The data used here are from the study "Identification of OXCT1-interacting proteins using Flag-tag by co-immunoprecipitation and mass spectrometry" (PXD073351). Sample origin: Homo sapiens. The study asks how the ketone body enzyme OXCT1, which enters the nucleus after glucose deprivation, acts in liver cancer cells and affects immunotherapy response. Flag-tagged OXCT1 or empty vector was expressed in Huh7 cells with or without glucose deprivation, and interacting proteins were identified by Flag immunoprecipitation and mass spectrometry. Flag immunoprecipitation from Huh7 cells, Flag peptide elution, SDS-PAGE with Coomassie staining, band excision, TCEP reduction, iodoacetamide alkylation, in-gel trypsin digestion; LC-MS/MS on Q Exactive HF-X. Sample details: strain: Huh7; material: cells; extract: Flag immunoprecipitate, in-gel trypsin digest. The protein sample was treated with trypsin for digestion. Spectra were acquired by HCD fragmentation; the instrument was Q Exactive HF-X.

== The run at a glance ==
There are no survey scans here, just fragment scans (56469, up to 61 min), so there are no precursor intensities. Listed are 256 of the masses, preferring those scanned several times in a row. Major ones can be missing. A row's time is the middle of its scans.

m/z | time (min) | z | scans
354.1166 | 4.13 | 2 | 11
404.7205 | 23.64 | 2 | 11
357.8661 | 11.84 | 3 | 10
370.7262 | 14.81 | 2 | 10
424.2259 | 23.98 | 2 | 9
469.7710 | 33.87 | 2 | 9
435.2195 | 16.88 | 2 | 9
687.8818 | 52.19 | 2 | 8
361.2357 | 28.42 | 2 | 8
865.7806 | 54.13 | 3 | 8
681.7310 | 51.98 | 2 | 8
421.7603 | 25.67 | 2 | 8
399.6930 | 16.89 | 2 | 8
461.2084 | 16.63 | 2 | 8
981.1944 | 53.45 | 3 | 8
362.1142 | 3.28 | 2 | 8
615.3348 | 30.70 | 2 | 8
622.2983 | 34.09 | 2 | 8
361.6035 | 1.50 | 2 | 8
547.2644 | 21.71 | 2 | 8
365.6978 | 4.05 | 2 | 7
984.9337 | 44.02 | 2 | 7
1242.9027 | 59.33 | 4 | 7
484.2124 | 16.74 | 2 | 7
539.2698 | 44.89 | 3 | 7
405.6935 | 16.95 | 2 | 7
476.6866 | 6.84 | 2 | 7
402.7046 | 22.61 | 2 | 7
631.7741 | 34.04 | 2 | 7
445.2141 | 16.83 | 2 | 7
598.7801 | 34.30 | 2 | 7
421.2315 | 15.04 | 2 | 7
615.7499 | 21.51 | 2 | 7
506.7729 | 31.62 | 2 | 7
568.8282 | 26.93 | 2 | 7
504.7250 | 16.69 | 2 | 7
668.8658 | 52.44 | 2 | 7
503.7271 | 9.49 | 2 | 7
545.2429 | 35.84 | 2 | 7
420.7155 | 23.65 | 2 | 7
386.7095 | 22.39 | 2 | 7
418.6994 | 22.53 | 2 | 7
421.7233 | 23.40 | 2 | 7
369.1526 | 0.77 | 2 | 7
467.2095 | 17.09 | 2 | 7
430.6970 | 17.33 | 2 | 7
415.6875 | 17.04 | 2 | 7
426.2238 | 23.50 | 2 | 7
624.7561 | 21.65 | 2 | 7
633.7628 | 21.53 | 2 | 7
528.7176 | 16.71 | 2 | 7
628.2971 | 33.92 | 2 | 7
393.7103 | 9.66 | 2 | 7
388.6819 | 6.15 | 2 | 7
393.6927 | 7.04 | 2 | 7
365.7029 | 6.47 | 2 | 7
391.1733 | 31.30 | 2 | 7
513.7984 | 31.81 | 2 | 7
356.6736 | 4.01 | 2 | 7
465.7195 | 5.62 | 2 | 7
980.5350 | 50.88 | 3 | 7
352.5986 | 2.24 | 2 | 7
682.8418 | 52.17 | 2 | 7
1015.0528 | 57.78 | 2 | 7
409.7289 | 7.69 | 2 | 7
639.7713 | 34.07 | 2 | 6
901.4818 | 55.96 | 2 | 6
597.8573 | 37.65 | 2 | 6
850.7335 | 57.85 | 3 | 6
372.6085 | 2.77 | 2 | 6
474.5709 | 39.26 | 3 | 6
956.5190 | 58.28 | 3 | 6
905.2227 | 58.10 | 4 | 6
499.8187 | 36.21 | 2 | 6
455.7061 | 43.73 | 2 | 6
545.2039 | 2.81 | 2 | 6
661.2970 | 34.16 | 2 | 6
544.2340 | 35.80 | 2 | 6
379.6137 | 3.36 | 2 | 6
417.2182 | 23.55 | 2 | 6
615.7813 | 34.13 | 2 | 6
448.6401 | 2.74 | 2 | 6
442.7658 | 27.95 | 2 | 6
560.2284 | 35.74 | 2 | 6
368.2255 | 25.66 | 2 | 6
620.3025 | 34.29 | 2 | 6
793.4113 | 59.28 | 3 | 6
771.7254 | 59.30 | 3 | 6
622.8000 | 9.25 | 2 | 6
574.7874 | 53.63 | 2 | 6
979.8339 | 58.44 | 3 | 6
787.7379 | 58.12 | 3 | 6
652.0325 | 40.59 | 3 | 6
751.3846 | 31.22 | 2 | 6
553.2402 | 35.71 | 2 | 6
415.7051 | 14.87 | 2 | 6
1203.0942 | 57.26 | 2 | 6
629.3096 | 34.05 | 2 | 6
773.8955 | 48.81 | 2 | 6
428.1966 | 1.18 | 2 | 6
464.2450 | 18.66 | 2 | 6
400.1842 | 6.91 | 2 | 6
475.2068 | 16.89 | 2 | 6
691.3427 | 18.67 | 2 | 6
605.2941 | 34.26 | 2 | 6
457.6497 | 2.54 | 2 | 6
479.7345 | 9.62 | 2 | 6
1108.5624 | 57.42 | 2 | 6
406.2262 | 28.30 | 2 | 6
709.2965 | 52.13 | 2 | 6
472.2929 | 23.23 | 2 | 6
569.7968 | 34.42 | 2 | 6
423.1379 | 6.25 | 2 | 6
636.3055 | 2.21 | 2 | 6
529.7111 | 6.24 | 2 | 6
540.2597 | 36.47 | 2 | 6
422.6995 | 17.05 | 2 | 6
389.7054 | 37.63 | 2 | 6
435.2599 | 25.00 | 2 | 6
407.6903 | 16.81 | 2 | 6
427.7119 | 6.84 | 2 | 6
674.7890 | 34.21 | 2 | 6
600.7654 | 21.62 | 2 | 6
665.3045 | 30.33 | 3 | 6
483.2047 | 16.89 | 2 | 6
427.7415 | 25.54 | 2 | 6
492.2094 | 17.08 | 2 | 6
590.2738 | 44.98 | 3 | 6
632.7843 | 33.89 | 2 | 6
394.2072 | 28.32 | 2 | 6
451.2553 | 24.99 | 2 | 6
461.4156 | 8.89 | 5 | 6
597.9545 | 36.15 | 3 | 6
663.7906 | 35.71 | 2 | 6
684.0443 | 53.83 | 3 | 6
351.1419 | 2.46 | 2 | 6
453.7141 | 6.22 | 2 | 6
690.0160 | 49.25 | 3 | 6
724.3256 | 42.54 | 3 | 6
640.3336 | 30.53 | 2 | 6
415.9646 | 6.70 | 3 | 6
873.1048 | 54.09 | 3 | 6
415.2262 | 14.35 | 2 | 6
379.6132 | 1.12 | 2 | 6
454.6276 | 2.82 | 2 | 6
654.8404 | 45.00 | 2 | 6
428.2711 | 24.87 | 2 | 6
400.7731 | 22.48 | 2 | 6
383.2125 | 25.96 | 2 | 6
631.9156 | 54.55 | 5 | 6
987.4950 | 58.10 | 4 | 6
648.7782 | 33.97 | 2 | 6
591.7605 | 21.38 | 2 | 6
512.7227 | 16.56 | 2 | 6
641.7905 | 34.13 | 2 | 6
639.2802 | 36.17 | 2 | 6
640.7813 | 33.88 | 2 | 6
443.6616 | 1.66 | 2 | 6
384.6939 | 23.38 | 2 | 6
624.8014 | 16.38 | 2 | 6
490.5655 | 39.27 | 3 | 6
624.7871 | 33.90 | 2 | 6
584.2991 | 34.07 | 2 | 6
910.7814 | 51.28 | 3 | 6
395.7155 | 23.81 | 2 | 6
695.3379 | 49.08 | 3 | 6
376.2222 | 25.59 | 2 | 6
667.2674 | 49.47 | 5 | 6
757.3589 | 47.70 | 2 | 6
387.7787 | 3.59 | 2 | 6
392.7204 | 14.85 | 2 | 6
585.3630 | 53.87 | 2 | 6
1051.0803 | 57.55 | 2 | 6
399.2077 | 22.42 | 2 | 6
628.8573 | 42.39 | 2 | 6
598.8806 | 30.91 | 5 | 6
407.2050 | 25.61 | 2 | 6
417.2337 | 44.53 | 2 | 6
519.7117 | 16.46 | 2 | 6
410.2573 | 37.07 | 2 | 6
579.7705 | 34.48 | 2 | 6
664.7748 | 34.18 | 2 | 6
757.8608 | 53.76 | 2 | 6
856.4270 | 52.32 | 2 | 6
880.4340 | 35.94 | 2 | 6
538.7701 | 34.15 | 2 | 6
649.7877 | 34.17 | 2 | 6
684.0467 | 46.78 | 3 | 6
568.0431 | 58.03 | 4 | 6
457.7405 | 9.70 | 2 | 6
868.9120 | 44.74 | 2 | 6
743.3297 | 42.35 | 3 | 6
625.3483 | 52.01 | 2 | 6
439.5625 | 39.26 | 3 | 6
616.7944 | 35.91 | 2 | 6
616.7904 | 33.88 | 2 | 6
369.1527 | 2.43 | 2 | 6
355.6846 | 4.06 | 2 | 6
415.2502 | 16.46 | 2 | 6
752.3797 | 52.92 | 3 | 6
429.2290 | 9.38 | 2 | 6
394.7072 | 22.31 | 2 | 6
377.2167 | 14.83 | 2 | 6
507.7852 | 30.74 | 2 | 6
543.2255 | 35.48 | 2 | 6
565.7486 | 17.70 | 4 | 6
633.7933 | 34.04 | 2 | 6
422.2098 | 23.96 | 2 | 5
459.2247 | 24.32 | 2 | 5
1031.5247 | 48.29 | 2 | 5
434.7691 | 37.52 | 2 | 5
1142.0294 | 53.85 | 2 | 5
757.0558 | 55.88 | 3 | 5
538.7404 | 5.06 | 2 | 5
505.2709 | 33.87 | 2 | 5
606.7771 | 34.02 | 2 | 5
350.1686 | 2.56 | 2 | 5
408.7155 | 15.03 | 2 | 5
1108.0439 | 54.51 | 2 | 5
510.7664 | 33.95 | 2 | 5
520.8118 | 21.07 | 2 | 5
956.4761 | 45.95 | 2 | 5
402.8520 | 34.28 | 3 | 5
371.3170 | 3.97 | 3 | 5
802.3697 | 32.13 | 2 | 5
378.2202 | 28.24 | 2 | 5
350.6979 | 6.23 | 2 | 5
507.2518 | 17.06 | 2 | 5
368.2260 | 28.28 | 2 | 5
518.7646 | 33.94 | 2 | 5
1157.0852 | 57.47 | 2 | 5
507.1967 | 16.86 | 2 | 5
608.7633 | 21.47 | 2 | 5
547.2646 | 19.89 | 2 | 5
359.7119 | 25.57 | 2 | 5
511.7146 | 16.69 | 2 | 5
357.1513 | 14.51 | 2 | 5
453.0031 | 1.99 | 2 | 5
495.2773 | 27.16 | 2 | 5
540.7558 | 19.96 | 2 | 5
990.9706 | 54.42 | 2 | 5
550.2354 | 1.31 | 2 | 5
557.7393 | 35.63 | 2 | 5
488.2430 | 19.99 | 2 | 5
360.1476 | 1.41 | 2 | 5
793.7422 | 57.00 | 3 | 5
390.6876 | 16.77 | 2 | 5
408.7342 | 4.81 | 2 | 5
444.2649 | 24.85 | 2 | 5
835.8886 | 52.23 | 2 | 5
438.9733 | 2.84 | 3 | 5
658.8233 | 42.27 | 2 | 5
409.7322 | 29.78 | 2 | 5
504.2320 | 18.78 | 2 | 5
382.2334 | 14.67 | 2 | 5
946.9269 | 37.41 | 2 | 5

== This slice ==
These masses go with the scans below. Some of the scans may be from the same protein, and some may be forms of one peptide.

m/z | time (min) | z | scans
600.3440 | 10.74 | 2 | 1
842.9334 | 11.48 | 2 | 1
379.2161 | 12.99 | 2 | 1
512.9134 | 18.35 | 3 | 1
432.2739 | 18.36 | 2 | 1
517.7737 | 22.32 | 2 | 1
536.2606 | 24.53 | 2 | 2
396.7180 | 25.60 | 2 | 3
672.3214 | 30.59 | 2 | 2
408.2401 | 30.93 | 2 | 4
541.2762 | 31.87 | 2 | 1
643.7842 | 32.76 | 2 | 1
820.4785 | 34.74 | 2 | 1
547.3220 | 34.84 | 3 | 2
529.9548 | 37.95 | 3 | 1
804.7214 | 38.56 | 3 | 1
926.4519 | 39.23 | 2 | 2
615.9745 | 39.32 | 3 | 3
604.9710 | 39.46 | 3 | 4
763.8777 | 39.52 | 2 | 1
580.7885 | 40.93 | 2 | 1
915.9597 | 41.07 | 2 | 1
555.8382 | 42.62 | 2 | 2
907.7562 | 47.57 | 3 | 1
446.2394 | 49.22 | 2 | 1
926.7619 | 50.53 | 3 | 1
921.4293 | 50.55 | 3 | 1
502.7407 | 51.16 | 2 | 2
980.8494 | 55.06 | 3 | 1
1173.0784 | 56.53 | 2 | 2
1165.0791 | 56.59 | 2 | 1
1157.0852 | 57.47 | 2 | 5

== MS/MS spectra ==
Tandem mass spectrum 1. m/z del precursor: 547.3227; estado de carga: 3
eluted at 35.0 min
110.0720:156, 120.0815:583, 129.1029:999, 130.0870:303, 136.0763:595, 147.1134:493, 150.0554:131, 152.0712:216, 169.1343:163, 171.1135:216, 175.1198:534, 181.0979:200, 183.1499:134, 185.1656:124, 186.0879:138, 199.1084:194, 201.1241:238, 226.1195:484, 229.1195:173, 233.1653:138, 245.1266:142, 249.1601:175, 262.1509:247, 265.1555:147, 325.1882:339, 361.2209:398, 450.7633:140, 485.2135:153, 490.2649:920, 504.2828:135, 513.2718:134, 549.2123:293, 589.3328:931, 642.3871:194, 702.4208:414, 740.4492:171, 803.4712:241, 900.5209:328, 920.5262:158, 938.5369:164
Peak labels: 175.1198: y1; 245.1266: y2-NH3; 262.1509: y2; 325.1882: int. VPQ; 361.2209: y3; 450.7633: y8++; 490.2649: y4; 513.2718: int. PQVST; 589.3328: y5; 702.4208: y6; 803.4712: y7; 900.5209: y8; 920.5262: b9-H2O; 938.5369: b9
Top hit: KVPQVSTPTLVEVSR
Estimated confidence: confident, 99%
Runners-up: none
From: Albumin (ALB, P02769, Bos taurus), a common contaminant

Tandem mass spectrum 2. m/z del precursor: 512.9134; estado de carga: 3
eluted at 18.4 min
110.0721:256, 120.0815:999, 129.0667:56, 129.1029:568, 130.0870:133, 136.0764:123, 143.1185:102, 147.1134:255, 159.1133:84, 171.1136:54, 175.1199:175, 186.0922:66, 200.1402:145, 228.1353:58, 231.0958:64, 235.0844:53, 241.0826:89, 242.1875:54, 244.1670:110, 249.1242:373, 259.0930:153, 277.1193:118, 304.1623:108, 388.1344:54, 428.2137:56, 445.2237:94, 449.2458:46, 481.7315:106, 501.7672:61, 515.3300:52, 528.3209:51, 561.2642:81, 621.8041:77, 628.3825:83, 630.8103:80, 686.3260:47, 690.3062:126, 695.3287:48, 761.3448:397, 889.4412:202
Peak labels: 120.0815: imm. F; 175.1199: y1; 200.1402: int. KA; 241.0826: int. EE-H2O; 242.1875: int. IK; 249.1242: a2; 259.0930: int. EE; 277.1193: b2; 304.1623: y2; 388.1344: int. EEE; 445.2237: y7++; 501.7672: y8++; 561.2642: y4; 621.8041: y10-H2O++; 630.8103: y10++; 686.3260: y11-H2O++; 690.3062: y5; 695.3287: y11++; 761.3448: y6; 889.4412: y7
Top hit: FEEEIKAEQEER
Estimated confidence: confident, 99%
Runners-up: none
From: EF-hand domain-containing protein D2 (EFHD2, Q96C19)

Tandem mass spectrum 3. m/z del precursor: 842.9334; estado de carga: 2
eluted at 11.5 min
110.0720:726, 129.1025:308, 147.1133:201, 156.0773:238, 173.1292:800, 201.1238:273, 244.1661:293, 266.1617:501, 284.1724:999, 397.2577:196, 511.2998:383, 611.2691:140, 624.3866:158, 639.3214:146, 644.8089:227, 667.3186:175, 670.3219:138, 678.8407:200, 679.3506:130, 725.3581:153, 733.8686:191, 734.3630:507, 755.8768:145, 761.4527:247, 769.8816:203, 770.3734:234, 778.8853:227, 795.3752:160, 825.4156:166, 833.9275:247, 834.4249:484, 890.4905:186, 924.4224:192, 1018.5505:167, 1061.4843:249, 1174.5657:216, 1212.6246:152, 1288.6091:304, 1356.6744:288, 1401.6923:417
Peak labels: 110.0720: imm. H; 129.1025: y1-H2O; 147.1133: y1; 173.1292: a2; 201.1238: b2; 266.1617: y2-H2O; 284.1724: y2; 397.2577: y3; 511.2998: y4; 624.3866: y5; 639.3214: a7; 644.8089: b12++; 667.3186: b7; 670.3219: y12-NH3++; 678.8407: y12++; 733.8686: y13-H2O++; 734.3630: y13-NH3++; 761.4527: y6; 769.8816: b14++; 795.3752: b8; 833.9275: prec-H2O++; 834.4249: prec-NH3++; 890.4905: y7; 924.4224: b9; 1018.5505: y8; 1061.4843: b10; 1174.5657: b11; 1212.6246: y10; 1288.6091: b12; 1356.6744: y12; 1401.6923: b13
Top hit: TVQGSGHQEHINIHK
Estimated confidence: confident, 99%
Runners-up: none
From: Src substrate cortactin (CTTN, Q14247)

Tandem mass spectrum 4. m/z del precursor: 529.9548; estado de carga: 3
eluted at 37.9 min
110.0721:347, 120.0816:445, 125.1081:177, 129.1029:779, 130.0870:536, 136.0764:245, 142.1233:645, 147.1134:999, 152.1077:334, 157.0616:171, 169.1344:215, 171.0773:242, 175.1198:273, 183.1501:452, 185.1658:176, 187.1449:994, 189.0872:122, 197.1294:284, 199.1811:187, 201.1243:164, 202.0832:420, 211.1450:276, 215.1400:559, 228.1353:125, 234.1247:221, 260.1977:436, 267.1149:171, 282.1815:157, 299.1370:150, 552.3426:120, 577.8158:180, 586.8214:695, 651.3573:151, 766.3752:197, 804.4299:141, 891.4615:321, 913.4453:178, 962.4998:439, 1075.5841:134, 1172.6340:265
Peak labels: 110.0721: imm. H; 129.1029: y1-H2O; 130.0870: y1-NH3; 136.0764: imm. Y; 147.1134: y1; 171.0773: int. TS-H2O; 183.1501: int. PL-CO; 187.1449: y3++; 189.0872: int. TS; 197.1294: b2-H2O; 202.0832: int. SN; 211.1450: int. PL; 215.1400: b2; 260.1977: y2; 282.1815: int. PLA; 299.1370: int. SNP; 577.8158: y10-H2O++; 586.8214: y10++; 804.4299: y6; 891.4615: y7; 962.4998: y8; 1075.5841: y9; 1172.6340: y10
Top hit: LTSNPLASH[Oxidation]DYILK
Estimated confidence: tentative, 40%
Runners-up: none
From: Endoplasmic reticulum-Golgi intermediate compartment protein 1 (ERGIC1, Q969X5), if the peptide is right

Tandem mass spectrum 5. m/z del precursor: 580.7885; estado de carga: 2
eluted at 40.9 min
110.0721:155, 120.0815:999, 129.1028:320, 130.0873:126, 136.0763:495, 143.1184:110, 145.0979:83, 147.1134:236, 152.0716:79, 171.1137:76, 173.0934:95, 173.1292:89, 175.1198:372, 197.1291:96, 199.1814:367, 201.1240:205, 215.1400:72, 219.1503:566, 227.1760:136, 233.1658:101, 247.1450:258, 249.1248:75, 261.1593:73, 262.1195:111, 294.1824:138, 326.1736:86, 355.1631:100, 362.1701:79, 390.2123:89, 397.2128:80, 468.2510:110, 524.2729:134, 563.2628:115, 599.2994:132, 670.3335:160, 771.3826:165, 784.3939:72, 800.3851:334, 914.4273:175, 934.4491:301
Peak labels: 120.0815: imm. F; 129.1028: y1-H2O; 130.0873: y1-NH3; 136.0763: imm. Y; 147.1134: y1; 219.1503: a2; 247.1450: b2; 262.1195: int. FN; 294.1824: y2; 524.2729: y4; 800.3851: y6; 914.4273: y7
Top hit: VFNP[Oxidation]YTEFK
Estimated confidence: leaning, 75%
Runners-up: none
From: EF-hand domain-containing protein D2 (EFHD2, Q96C19), if the peptide is right

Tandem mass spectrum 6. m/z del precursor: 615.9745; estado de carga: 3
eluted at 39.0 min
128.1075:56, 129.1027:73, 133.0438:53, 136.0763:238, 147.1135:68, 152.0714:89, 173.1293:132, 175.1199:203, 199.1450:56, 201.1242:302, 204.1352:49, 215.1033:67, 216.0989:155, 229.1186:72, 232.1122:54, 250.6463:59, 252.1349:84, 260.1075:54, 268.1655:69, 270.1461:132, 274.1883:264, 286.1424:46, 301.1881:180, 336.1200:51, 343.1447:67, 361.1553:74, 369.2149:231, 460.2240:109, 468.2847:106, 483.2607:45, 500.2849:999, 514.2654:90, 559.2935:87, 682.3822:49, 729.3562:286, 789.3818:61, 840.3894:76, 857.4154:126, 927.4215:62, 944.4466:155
Peak labels: no assignments
Top hit: no confident match

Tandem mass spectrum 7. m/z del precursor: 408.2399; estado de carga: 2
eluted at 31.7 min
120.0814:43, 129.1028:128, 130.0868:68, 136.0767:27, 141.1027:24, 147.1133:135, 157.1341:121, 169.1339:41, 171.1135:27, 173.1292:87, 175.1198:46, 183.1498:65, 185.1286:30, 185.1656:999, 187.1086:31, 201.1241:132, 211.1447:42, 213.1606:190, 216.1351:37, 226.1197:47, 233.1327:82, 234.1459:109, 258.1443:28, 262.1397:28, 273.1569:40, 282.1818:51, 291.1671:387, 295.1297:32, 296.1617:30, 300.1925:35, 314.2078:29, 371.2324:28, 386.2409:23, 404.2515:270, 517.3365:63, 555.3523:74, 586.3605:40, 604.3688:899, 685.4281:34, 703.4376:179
Peak labels: no assignments
Top hit: no peptide assigned

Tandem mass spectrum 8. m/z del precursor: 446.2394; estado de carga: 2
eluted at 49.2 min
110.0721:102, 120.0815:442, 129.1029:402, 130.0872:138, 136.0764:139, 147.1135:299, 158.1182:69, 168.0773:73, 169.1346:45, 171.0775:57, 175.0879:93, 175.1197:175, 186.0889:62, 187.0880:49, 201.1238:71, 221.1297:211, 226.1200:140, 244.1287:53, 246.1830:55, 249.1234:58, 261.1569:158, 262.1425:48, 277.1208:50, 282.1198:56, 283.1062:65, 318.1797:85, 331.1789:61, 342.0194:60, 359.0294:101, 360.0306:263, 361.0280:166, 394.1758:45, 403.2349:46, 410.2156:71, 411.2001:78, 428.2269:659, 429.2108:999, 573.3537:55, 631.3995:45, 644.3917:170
Peak labels: no assignments
Top hit: not identified

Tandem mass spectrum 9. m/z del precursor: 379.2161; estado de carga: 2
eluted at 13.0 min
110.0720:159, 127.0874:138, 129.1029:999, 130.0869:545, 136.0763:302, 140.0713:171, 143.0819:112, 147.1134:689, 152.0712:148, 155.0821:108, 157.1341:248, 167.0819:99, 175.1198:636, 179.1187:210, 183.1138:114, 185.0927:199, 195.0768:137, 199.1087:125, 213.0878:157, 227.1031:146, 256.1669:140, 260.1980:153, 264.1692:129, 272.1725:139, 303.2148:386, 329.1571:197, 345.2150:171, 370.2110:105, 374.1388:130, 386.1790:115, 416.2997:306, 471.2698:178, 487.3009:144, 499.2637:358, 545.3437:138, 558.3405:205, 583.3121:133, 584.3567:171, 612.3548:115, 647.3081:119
Peak labels: 129.1029: a2; 175.1198: y1; 272.1725: y2; 370.2110: prec-H2O++; 583.3121: b6
Top hit: VGSLEPR
Estimated confidence: doubtful, 35%
Runners-up: none
From: Synaptonemal complex central element protein 1 (SYCE1, Q8N0S2), if the peptide is right

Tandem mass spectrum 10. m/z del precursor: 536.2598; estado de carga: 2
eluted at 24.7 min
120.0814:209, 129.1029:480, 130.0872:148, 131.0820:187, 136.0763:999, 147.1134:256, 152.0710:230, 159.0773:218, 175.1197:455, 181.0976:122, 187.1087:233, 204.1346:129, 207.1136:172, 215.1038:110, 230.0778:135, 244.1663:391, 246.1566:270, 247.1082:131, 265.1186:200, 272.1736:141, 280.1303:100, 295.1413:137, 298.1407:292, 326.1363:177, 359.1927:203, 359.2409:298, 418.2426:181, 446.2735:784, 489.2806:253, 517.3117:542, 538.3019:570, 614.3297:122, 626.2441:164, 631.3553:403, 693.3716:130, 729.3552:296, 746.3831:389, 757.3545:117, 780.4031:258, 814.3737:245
Peak labels: 175.1197: y1; 246.1566: y2; 298.1407: a3; 326.1363: b3; 359.2409: y3; 446.2735: y4; 517.3117: y5; 614.3297: y6-NH3; 626.2441: b6; 631.3553: y6; 729.3552: y7-NH3; 746.3831: y7
Top hit: Q[Ammonia-loss]DVDNASLAR
Estimated confidence: leaning, 70%
Runners-up: none
From: Vimentin (VIM, P08670), if the peptide is right

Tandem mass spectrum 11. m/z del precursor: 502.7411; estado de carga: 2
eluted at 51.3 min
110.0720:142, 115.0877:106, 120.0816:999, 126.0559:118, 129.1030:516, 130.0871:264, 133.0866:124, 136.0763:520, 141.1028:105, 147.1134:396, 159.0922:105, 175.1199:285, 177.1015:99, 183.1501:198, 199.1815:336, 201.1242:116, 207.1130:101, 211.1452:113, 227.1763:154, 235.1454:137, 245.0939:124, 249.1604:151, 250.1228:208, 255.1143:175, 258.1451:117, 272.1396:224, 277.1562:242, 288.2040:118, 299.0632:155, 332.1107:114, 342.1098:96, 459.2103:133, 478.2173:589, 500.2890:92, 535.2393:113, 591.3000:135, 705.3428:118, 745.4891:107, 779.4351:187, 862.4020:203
Peak labels: no assignments
Top hit: not identified

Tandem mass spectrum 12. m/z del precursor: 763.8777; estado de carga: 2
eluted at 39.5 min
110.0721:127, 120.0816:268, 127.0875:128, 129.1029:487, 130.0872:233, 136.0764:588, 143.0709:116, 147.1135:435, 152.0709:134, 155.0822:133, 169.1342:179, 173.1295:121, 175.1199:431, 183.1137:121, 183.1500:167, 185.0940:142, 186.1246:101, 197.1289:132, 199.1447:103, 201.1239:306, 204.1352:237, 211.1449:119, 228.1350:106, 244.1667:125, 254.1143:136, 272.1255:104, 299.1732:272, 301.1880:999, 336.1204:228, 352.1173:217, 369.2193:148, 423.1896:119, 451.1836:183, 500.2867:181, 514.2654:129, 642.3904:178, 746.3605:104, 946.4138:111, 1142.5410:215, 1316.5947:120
Peak labels: no assignments
Top hit: unidentified

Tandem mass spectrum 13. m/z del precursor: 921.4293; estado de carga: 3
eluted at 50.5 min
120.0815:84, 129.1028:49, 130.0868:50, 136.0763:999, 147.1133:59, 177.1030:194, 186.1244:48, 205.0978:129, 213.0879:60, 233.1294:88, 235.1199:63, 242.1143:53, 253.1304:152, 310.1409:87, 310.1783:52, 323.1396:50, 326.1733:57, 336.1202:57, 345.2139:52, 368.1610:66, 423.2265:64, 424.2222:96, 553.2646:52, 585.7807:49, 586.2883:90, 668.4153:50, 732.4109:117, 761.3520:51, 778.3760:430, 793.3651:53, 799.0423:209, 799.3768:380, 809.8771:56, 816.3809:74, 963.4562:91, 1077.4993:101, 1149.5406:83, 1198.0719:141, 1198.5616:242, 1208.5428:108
Peak labels: 120.0815: imm. F; 129.1028: y1-H2O; 130.0868: y1-NH3; 136.0763: imm. Y; 147.1133: y1; 177.1030: a2; 205.0978: b2; 213.0879: int. PD; 310.1409: int. PPD; 310.1783: y2; 326.1733: int. PDI; 368.1610: b3; 423.2265: int. PPDI; 424.2222: y3; 553.2646: y4; 586.2883: int. PPDIY; 761.3520: y6-NH3; 778.3760: y6; 799.0423: y19+++; 799.3768: y19+++ isotope; 963.4562: y8; 1077.4993: y9; 1149.5406: y18++; 1198.0719: y19++; 1208.5428: y10
Top hit: GFYPPDIYTEWK[Carbamidomethyl]MNGQPQENYK
Estimated confidence: tentative, 50%
Runners-up: GFYPPDIYTE[Carbamidomethyl]WKMNGQPQENYK (doubtful, 15%)
The peaks do not settle the modification site.

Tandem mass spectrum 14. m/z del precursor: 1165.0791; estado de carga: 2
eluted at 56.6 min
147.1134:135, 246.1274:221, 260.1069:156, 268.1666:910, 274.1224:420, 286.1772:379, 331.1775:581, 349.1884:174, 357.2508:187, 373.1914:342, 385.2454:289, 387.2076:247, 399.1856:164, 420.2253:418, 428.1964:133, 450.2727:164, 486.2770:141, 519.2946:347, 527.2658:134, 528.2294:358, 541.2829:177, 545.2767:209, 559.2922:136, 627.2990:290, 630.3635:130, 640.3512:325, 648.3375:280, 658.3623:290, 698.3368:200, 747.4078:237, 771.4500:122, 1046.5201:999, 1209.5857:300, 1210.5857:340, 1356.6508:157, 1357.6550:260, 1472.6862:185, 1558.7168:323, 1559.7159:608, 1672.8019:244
Peak labels: 147.1134: y1; 246.1274: int. C[Carbamidomethyl]L-CO; 260.1069: int. VC[Carbamidomethyl]; 268.1666: b3-H2O; 274.1224: int. C[Carbamidomethyl]L; 286.1772: b3; 331.1775: y2-H2O; 349.1884: y2; 357.2508: a4; 373.1914: int. LVC[Carbamidomethyl]; 385.2454: b4; 387.2076: int. C[Carbamidomethyl]LI; 420.2253: y3; 486.2770: int. LVC[Carbamidomethyl]L; 519.2946: y4; 527.2658: b5-H2O; 528.2294: int. PSDVE; 545.2767: b5; 627.2990: int. PSDVEV; 630.3635: a6; 640.3512: b6-H2O; 648.3375: y5; 658.3623: b6; 747.4078: y6; 771.4500: b7; 1046.5201: y9; 1209.5857: y10; 1210.5857: y10 isotope; 1356.6508: y11; 1558.7168: y13
Top hit: ATLVC[Carbamidomethyl]LISDFYPSDVEVAW[Oxidation]K
Estimated confidence: fairly confident, 90%
Runners-up: none

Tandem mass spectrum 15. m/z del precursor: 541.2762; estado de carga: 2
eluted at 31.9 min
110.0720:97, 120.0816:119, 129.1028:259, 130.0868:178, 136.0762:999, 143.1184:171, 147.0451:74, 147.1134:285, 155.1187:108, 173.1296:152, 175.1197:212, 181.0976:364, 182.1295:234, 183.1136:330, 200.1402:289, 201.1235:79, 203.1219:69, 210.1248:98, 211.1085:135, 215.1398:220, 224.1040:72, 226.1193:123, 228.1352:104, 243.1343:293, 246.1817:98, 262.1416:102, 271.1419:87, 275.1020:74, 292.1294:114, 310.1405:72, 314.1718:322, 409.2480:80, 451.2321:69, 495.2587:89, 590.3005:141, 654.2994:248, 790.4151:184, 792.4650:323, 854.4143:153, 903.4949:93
Peak labels: 129.1028: y1-H2O; 130.0868: y1-NH3; 147.1134: y1; 200.1402: a2; 210.1248: b2-H2O; 211.1085: b2-NH3; 228.1352: b2; 246.1817: y2; 590.3005: y5-CH4SO; 654.2994: y5; 790.4151: y7-CH4SO; 854.4143: y7
Top hit: QVSITC[Carbamidomethyl]M[Oxidation]VK
Estimated confidence: confident, 99%
Runners-up: none

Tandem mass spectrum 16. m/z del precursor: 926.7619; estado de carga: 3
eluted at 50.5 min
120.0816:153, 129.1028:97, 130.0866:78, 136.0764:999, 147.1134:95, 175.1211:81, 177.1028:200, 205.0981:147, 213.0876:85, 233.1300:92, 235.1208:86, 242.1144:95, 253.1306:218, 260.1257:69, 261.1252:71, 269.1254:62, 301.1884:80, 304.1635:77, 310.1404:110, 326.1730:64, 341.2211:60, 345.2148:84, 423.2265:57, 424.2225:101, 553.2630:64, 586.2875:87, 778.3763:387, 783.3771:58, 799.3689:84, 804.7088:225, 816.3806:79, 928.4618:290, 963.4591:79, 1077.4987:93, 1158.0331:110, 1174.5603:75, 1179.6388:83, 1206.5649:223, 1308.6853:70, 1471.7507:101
Peak labels: 120.0816: imm. F; 129.1028: y1-H2O; 130.0866: y1-NH3; 136.0764: imm. Y; 147.1134: y1; 177.1028: a2; 205.0981: b2; 213.0876: int. PD; 233.1300: int. YP-CO; 261.1252: int. YP; 310.1404: int. PPD; 326.1730: int. PDI; 423.2265: int. PPDI; 424.2225: y3; 553.2630: y4; 586.2875: int. PPDIY; 778.3763: y6; 963.4591: y8; 1077.4987: y9
Top hit: GFYPPDIYTEWK[Carbamidomethyl]M[Oxidation]NGQPQENYK
Estimated confidence: doubtful, 20%
Runners-up: GFYPPDIYTEW[Oxidation]K[Carbamidomethyl]MNGQPQENYK (doubtful, 5%); GFYPPDIYTE[Carbamidomethyl]WKM[Oxidation]NGQPQENYK (doubtful, 5%)
The peaks do not settle the modification site.

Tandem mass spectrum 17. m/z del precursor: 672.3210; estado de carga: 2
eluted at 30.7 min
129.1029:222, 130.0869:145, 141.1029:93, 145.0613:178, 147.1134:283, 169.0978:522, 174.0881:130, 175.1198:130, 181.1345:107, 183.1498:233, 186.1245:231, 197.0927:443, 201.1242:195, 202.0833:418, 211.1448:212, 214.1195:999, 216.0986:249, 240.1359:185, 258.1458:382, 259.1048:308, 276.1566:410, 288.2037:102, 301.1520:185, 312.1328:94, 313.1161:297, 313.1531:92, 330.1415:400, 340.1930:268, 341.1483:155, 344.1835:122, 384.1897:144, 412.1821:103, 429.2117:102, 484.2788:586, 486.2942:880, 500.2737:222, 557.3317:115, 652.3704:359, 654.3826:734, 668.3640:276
Peak labels: no assignments
Top hit: no peptide assigned

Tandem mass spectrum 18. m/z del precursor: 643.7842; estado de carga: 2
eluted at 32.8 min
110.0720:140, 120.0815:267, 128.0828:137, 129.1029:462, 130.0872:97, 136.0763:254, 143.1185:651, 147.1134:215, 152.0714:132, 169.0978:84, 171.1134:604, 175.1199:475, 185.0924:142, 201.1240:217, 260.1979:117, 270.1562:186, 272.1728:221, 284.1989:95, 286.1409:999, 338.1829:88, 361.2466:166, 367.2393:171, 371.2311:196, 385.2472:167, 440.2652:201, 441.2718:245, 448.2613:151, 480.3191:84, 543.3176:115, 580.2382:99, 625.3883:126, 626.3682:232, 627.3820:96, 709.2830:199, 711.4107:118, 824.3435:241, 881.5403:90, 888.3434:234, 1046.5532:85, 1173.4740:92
Peak labels: 136.0763: imm. Y; 143.1185: a2; 171.1134: b2; 175.1199: y1; 286.1409: b3; 888.3434: y6; 1173.4740: y9
Top hit: LGDLYEEEM[Dioxidation]R
Estimated confidence: leaning, 80%
Runners-up: none
From: Vimentin (VIM, P08670), if the peptide is right

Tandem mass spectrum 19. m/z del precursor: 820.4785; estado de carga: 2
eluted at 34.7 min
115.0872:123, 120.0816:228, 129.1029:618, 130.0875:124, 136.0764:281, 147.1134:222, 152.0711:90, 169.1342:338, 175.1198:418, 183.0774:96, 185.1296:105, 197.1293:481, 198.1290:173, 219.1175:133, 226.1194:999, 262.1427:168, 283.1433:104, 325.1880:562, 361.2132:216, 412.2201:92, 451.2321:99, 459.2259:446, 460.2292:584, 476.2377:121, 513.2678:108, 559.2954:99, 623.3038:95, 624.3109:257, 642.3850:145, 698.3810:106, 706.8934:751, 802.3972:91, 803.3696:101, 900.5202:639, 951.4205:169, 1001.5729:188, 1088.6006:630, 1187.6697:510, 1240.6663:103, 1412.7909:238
Peak labels: 175.1198: y1; 325.1880: int. VPQ; 412.2201: int. PQVS; 513.2678: int. PQVST; 698.3810: y13-NH3++; 706.8934: y13++; 900.5202: y8; 1001.5729: y9; 1088.6006: y10; 1187.6697: y11; 1412.7909: y13
Top hit: KVPQVSTPTLVEVSR
Estimated confidence: confident, 99%
Runners-up: none
From: Albumin (ALB, P02769, Bos taurus), a common contaminant

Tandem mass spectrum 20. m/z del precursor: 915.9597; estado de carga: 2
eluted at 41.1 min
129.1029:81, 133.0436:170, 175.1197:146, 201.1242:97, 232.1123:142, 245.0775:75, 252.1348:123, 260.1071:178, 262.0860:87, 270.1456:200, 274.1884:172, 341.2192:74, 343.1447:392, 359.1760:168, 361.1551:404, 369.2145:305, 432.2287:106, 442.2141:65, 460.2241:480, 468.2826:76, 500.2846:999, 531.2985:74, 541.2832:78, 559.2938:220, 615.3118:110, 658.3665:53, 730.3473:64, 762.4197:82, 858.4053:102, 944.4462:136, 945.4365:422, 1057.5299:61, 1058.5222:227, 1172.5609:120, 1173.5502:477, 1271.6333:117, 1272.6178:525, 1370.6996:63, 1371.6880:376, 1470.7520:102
Peak labels: 133.0436: imm. C(cam); 175.1197: y1; 201.1242: b2; 232.1123: int. C[Carbamidomethyl]V-CO; 260.1071: int. C[Carbamidomethyl]V; 262.0860: int. TC[Carbamidomethyl]; 274.1884: y2; 343.1447: b3-H2O; 359.1760: int. C[Carbamidomethyl]VV; 361.1551: b3; 432.2287: a4; 442.2141: b4-H2O; 460.2241: b4; 500.2846: y4; 531.2985: a5; 541.2832: b5-H2O; 559.2938: b5; 615.3118: y5; 658.3665: b6; 730.3473: y6; 858.4053: y7; 945.4365: y8; 1058.5222: y9; 1173.5502: y10; 1272.6178: y11; 1371.6880: y12; 1470.7520: y13
Top hit: VTC[Carbamidomethyl]VVVDISQN[Deamidated]DPEVR
Estimated confidence: fairly confident, 95%
Runners-up: VTC[Carbamidomethyl]VVVDISQ[Deamidated]NDPEVR (doubtful, 5%)
The peaks do not settle the modification site.

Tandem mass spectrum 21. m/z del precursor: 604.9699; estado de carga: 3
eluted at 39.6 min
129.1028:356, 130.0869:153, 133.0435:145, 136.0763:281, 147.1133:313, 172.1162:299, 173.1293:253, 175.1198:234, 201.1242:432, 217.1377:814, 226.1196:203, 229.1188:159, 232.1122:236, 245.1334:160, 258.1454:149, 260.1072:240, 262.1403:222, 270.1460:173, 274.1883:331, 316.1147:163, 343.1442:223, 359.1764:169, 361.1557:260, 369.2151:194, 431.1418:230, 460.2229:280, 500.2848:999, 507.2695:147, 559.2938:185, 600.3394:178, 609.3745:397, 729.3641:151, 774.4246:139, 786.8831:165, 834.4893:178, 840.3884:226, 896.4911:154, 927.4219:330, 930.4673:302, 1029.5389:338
Relative to scan 20, this peptide measures about 18.02 Da lighter. Recurring here: scan 20's b2, b3, b4, b5, y1, y2 and y4. Moved by the same mass: that scan's y7 to 840.3884, y8 to 927.4219.
Peak labels: 133.0435: imm. C(cam); 173.1293: a2; 175.1198: y1; 201.1242: b2; 274.1883: y2; 343.1442: b3-H2O; 359.1764: int. C[Carbamidomethyl]VV; 361.1557: b3; 460.2229: b4; 500.2848: y4; 559.2938: b5; 840.3884: y7; 927.4219: y8
Top hit: VTC[Carbamidomethyl]VVVDISQ[Ammonia-loss]NDPEVR
Estimated confidence: leaning, 65%
Runners-up: VTC[Carbamidomethyl]VVVDISQN[Ammonia-loss]DPEVR (doubtful, 5%)
The peaks do not settle the modification site.

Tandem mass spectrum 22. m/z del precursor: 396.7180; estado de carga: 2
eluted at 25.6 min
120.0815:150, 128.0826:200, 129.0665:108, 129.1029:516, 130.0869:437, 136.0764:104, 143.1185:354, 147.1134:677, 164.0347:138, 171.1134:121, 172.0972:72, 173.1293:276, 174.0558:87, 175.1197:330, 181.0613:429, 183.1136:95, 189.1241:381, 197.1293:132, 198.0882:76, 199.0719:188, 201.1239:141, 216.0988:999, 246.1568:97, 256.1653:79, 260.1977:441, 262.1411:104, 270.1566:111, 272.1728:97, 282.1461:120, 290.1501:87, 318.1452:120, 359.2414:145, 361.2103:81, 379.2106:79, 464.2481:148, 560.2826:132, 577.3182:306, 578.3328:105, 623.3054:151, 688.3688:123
Peak labels: 129.1029: y1-H2O; 130.0869: y1-NH3; 147.1134: y1; 183.1136: b2-NH3; 260.1977: y2; 464.2481: y4
Top hit: KAEM[Oxidation]GLK
Estimated confidence: leaning, 70%
Runners-up: none
From: Zinc finger protein 609 (ZNF609, O15014), if the peptide is right

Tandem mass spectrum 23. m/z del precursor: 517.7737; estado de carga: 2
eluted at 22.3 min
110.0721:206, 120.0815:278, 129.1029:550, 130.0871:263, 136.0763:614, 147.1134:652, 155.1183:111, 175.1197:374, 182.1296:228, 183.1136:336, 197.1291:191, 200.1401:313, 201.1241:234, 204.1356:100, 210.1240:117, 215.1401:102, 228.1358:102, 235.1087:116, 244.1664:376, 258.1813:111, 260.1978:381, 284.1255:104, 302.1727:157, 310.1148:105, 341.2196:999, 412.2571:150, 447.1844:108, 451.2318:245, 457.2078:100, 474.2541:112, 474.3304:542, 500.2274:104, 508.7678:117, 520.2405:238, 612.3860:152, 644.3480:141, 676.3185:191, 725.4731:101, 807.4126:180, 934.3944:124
Peak labels: 129.1029: y1-H2O; 130.0871: y1-NH3; 136.0763: imm. Y; 147.1134: y1; 200.1401: a2; 210.1240: b2-H2O; 228.1358: b2; 244.1664: y2; 341.2196: y3; 412.2571: y4; 508.7678: prec-H2O++; 644.3480: y6; 676.3185: b6-H2O; 807.4126: y7
Top hit: QVYTMAPPK
Estimated confidence: confident, 99%
Runners-up: none

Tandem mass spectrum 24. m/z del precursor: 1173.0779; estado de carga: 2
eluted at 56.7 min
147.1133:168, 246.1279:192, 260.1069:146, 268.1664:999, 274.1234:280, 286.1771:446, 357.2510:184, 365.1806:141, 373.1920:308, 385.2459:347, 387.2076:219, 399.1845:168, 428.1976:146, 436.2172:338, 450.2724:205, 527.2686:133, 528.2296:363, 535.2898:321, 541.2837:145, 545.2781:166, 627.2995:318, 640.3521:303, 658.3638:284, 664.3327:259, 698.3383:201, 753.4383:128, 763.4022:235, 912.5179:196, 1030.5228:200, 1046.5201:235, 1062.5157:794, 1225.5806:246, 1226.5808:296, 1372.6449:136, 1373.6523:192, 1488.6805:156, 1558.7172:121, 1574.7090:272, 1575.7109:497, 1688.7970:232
Compared with scan 14, this peptide measures about 16.00 Da heavier. The peaks in common include scan 14's b3, b4, b5, b6 and y1. Moved by the same mass: scan 14's y2 to 365.1806, y3 to 436.2172, y4 to 535.2898, y5 to 664.3327, y6 to 763.4022.
Peak labels: 147.1133: y1; 246.1279: int. C[Carbamidomethyl]L-CO; 260.1069: int. VC[Carbamidomethyl]; 268.1664: b3-H2O; 274.1234: int. C[Carbamidomethyl]L; 286.1771: b3; 357.2510: a4; 365.1806: y2; 373.1920: int. LVC[Carbamidomethyl]; 385.2459: b4; 387.2076: int. C[Carbamidomethyl]LI; 436.2172: y3; 527.2686: b5-H2O; 528.2296: int. PSDVE; 535.2898: y4; 545.2781: b5; 627.2995: int. PSDVEV; 640.3521: b6-H2O; 658.3638: b6; 664.3327: y5; 753.4383: b7-H2O; 763.4022: y6; 1062.5157: y9; 1225.5806: y10; 1226.5808: y10 isotope; 1372.6449: y11; 1373.6523: y11 isotope; 1574.7090: y13; 1575.7109: y13 isotope
Top hit: ATLVC[Carbamidomethyl]LISDFYPSDVEVAW[Dioxidation]K
Estimated confidence: fairly confident, 90%
Runners-up: none

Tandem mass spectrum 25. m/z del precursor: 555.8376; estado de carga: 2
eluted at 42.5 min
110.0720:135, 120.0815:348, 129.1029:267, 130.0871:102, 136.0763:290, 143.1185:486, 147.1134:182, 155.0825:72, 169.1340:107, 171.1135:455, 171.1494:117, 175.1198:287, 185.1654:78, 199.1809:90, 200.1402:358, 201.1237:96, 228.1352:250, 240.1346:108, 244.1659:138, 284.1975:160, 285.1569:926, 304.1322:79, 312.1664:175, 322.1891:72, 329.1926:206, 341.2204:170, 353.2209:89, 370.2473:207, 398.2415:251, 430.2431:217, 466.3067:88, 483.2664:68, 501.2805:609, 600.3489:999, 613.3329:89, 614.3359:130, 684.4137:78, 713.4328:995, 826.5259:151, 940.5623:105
Peak labels: 143.1185: a2; 155.0825: int. PG; 171.1135: b2; 175.1198: y1; 200.1402: int. IN-CO; 228.1352: int. IN; 284.1975: int. IVA; 285.1569: b3; 312.1664: y3-NH3; 329.1926: y3; 341.2204: int. INI; 370.2473: a4; 398.2415: b4; 430.2431: y4; 483.2664: y5-H2O; 501.2805: y5; 600.3489: y6; 713.4328: y7; 826.5259: y8; 940.5623: y9
Top hit: GINIIVATPGR
Estimated confidence: confident, 99%
Runners-up: none
From: ATP-dependent RNA helicase DDX18 (DDX18, Q9NVP1)

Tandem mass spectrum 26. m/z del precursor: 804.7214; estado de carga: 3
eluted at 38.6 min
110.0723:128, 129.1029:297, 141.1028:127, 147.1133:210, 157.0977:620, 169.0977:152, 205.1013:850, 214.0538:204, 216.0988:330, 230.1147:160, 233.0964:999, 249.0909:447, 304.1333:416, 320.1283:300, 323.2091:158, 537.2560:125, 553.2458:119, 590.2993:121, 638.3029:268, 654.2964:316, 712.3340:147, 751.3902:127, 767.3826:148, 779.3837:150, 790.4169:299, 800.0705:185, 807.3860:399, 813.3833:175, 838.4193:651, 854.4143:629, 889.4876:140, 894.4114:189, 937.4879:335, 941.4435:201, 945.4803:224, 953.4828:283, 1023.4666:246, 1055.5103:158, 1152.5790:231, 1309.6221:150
Peak labels: 129.1029: y1-H2O; 147.1133: y1; 205.1013: a2; 233.0964: b2; 304.1333: b3; 323.2091: int. PPK; 537.2560: y4; 638.3029: y5; 751.3902: y6; 838.4193: y7; 937.4879: y8; 1152.5790: y10
Top hit: TMAPPKEEM[Oxidation]TQSQVSITC[Carbamidomethyl]MVK
Estimated confidence: leaning, 65%
Runners-up: TM[Oxidation]APPKEEMTQSQVSITC[Carbamidomethyl]MVK (doubtful, 10%); TMAP[Oxidation]PKEEMTQSQVSITC[Carbamidomethyl]MVK (doubtful, 5%); TMAPP[Oxidation]KEEMTQSQVSITC[Carbamidomethyl]MVK (doubtful, 5%)
The peaks do not settle the modification site.

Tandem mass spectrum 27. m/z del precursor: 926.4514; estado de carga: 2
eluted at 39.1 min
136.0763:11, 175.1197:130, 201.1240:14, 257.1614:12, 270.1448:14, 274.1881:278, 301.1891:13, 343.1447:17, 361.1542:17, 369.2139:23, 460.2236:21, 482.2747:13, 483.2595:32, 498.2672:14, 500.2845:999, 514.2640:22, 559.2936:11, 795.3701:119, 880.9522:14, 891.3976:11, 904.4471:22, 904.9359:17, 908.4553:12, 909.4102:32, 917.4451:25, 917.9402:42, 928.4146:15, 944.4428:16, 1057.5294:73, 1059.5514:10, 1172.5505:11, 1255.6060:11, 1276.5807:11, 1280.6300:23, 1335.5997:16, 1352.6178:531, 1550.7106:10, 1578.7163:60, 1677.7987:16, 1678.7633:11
Compared with scan 20, this peptide measures about 20.98 Da heavier. The peaks in common include scan 20's b2, b3, b4, b5, y1, y2 and y4.
Peak labels: 175.1197: y1; 201.1240: b2; 257.1614: y2-NH3; 274.1881: y2; 343.1447: b3-H2O; 361.1542: b3; 460.2236: b4; 482.2747: y4-H2O; 483.2595: y4-NH3; 500.2845: y4; 559.2936: b5; 795.3701: b7; 908.4553: b8; 917.4451: prec-H2O++; 917.9402: prec-NH3++; 944.4428: y8; 1057.5294: y9; 1276.5807: y11-NH3; 1335.5997: b12-NH3; 1352.6178: b12; 1550.7106: a14; 1578.7163: b14
Top hit: VTC[Carbamidomethyl]VVVDISQNDPEVR with a sodium ion in place of a proton (+21.982 Da) (unlocalised)
Estimated confidence: fairly confident, 90%
Runners-up: none

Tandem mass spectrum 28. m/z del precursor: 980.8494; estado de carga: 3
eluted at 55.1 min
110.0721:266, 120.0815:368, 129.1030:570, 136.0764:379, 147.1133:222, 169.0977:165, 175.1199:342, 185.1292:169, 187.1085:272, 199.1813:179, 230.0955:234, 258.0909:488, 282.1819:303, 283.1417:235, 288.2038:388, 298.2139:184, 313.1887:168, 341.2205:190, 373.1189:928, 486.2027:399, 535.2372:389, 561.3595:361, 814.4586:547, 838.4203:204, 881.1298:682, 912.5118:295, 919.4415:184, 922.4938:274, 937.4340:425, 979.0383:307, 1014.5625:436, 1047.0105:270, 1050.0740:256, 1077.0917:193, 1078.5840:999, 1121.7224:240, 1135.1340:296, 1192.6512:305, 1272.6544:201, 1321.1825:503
Peak labels: 110.0721: imm. H; 169.0977: b2-H2O; 175.1199: y1; 187.1085: b2; 282.1819: b3-H2O; 313.1887: int. LGAA; 373.1189: int. PC[Carbamidomethyl]D; 486.2027: int. LPC[Carbamidomethyl]D; 814.4586: y14++; 881.1298: y24+++; 922.4938: y16++; 979.0383: y17++; 1014.5625: y18++; 1050.0740: y19++; 1078.5840: y20++; 1135.1340: y21++; 1192.6512: y22++; 1272.6544: y23++; 1321.1825: y24++
Top hit: VSLPC[Carbamidomethyl]DLGAALTDGVVLC[Carbamidomethyl]HLANHVRPR
Estimated confidence: fairly confident, 90%
Runners-up: none
From: DISP complex protein LRCH3 (LRCH3, Q96II8)

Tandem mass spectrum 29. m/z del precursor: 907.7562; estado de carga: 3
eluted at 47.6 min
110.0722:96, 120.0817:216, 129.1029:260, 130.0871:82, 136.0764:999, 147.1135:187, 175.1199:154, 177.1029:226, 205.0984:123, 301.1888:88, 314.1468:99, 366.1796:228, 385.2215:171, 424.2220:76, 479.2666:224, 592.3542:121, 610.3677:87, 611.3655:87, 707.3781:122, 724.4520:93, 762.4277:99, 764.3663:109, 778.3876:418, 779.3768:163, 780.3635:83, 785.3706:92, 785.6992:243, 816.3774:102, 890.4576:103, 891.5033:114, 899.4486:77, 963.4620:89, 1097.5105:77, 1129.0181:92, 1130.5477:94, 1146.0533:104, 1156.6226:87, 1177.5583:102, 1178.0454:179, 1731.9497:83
Peak labels: 120.0817: imm. F; 129.1029: y1-H2O; 130.0871: y1-NH3; 136.0764: imm. Y; 147.1135: y1; 177.1029: a2; 205.0984: b2; 424.2220: y3; 778.3876: y6; 785.3706: y19+++; 785.6992: y19+++ isotope; 963.4620: y8; 1129.0181: y18++; 1177.5583: y19++
Top hit: GFYPPDIYTEWKM[Oxidation]NGQPQENYK
Estimated confidence: fairly confident, 90%
Runners-up: none

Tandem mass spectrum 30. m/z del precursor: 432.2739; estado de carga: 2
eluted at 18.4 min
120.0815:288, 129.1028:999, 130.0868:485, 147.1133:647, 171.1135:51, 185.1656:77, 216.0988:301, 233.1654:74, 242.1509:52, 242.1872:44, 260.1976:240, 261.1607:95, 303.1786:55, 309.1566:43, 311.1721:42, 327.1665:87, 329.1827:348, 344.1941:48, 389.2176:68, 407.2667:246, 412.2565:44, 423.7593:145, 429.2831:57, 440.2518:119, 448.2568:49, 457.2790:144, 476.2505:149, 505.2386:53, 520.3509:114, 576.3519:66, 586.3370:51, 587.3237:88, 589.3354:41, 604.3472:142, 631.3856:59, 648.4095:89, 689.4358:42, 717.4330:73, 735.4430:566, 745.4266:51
Peak labels: 120.0815: imm. F; 129.1028: y1-H2O; 130.0868: y1-NH3; 147.1133: y1; 216.0988: int. SQ; 233.1654: int. FL-CO; 242.1872: y2-H2O; 260.1976: y2; 261.1607: int. FL; 327.1665: b3-NH3; 344.1941: b3; 389.2176: int. QFL; 423.7593: prec-NH3++; 476.2505: int. SQFL; 520.3509: y4; 576.3519: a5; 586.3370: b5-H2O; 587.3237: b5-NH3; 604.3472: b5; 631.3856: y5-NH3; 648.4095: y5; 689.4358: a6; 717.4330: b6; 735.4430: y6
Top hit: KSQFLIK
Estimated confidence: tentative, 60%
Runners-up: KSQLFIK (tentative, 40%)
Two adjacent residues could be the other way round.
From: Coagulation factor V (F5, P12259), if the peptide is right

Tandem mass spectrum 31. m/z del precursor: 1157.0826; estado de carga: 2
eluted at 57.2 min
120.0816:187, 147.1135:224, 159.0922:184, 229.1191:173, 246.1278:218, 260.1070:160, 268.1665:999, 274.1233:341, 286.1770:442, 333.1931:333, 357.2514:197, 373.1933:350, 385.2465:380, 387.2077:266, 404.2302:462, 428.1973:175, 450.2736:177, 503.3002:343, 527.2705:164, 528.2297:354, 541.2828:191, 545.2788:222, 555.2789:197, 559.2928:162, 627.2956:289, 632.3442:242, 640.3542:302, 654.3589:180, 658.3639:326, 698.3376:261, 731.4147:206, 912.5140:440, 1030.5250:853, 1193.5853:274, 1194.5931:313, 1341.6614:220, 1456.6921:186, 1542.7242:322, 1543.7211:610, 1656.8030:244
Relative to scan 14, the neutral mass is about 15.99 Da lighter. The peaks in common include scan 14's b3, b4, b5, b6 and y1. Shifted by that mass: that scan's y2 to 333.1931, y3 to 404.2302, y4 to 503.3002, y5 to 632.3442, y6 to 731.4147.
Peak labels: 120.0816: imm. F; 147.1135: y1; 159.0922: imm. W; 229.1191: int. VE; 246.1278: int. C[Carbamidomethyl]L-CO; 260.1070: int. VC[Carbamidomethyl]; 268.1665: b3-H2O; 274.1233: int. C[Carbamidomethyl]L; 286.1770: b3; 333.1931: y2; 357.2514: a4; 373.1933: int. LVC[Carbamidomethyl]; 385.2465: b4; 387.2077: y3-NH3; 404.2302: y3; 503.3002: y4; 527.2705: b5-H2O; 528.2297: int. PSDVE; 545.2788: b5; 632.3442: y5; 640.3542: b6-H2O; 658.3639: b6; 731.4147: y6; 1030.5250: y9; 1193.5853: y10; 1194.5931: y10 isotope; 1542.7242: y13
Top hit: ATLVC[Carbamidomethyl]LISDFYPSDVEVAWK
Estimated confidence: confident, 99%
Runners-up: none

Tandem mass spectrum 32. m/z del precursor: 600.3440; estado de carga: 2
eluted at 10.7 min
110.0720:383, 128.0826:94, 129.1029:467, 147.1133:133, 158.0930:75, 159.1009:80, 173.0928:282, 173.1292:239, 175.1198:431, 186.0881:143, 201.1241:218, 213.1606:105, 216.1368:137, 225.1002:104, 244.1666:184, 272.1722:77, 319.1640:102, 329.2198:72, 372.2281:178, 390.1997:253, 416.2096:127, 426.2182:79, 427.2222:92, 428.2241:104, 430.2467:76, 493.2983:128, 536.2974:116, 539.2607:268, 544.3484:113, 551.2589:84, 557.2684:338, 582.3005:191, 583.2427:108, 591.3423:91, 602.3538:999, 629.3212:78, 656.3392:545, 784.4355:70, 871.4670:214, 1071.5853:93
Peak labels: 158.0930: y1-NH3; 175.1198: y1; 216.1368: b2; 272.1722: y2; 329.2198: b3; 430.2467: y4; 536.2974: y10++; 544.3484: b5; 591.3423: prec-H2O++; 656.3392: y6; 784.4355: y7; 871.4670: y8; 1071.5853: y10
Top hit: KSISKPEGTPR
Estimated confidence: confident, 99%
Runners-up: none

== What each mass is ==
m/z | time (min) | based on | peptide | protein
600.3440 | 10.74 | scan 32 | KSISKPEGTPR | -
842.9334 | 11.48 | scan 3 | TVQGSGHQEHINIHK | CTTN
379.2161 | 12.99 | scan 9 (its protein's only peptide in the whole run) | VGSLEPR (only a guess) | SYCE1, if the peptide is right (rests on one peptide)
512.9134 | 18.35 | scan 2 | FEEEIKAEQEER | EFHD2
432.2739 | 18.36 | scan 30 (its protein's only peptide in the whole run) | KSQFLIK (uncertain) | F5, if the peptide is right (rests on one peptide)
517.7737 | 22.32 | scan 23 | QVYTMAPPK | -
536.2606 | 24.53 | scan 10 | Q[Ammonia-loss]DVDNASLAR (uncertain) | VIM, if the peptide is right
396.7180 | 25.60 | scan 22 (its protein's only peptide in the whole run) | KAEM[Oxidation]GLK (uncertain) | ZNF609, if the peptide is right (rests on one peptide)
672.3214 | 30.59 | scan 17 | unknown | -
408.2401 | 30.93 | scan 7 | unknown | -
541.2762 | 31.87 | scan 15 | QVSITC[Carbamidomethyl]M[Oxidation]VK | -
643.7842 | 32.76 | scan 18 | LGDLYEEEM[Dioxidation]R (uncertain) | VIM, if the peptide is right
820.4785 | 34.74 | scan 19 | KVPQVSTPTLVEVSR | ALB of Bos taurus, a contaminant
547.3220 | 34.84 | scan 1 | KVPQVSTPTLVEVSR | ALB of Bos taurus, a contaminant
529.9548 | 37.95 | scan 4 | LTSNPLASH[Oxidation]DYILK (only a guess) | ERGIC1, if the peptide is right
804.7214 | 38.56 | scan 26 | TMAPPKEEM[Oxidation]TQSQVSITC[Carbamidomethyl]MVK (site uncertain) | -
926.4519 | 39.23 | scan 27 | VTC[Carbamidomethyl]VVVDISQNDPEVR with a sodium ion in place of a proton (+21.982 Da) (unlocalised) | -
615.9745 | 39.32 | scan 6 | unknown | -
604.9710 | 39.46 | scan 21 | VTC[Carbamidomethyl]VVVDISQ[Ammonia-loss]NDPEVR (uncertain) | -
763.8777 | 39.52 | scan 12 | unknown | -
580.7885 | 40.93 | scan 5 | VFNP[Oxidation]YTEFK (uncertain) | EFHD2, if the peptide is right
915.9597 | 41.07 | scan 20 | VTC[Carbamidomethyl]VVVDISQN[Deamidated]DPEVR (site uncertain) | -
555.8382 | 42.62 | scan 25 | GINIIVATPGR | DDX18
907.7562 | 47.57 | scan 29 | GFYPPDIYTEWKM[Oxidation]NGQPQENYK | -
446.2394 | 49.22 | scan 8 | unknown | -
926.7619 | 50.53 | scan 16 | GFYPPDIYTEWK[Carbamidomethyl]M[Oxidation]NGQPQENYK (only a guess) | -
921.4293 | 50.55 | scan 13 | GFYPPDIYTEWK[Carbamidomethyl]MNGQPQENYK (uncertain) | -
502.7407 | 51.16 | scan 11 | unknown | -
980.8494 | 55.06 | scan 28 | VSLPC[Carbamidomethyl]DLGAALTDGVVLC[Carbamidomethyl]HLANHVRPR | LRCH3
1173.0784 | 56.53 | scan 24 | ATLVC[Carbamidomethyl]LISDFYPSDVEVAW[Dioxidation]K | -
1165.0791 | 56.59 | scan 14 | ATLVC[Carbamidomethyl]LISDFYPSDVEVAW[Oxidation]K | -
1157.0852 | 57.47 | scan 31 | ATLVC[Carbamidomethyl]LISDFYPSDVEVAWK | -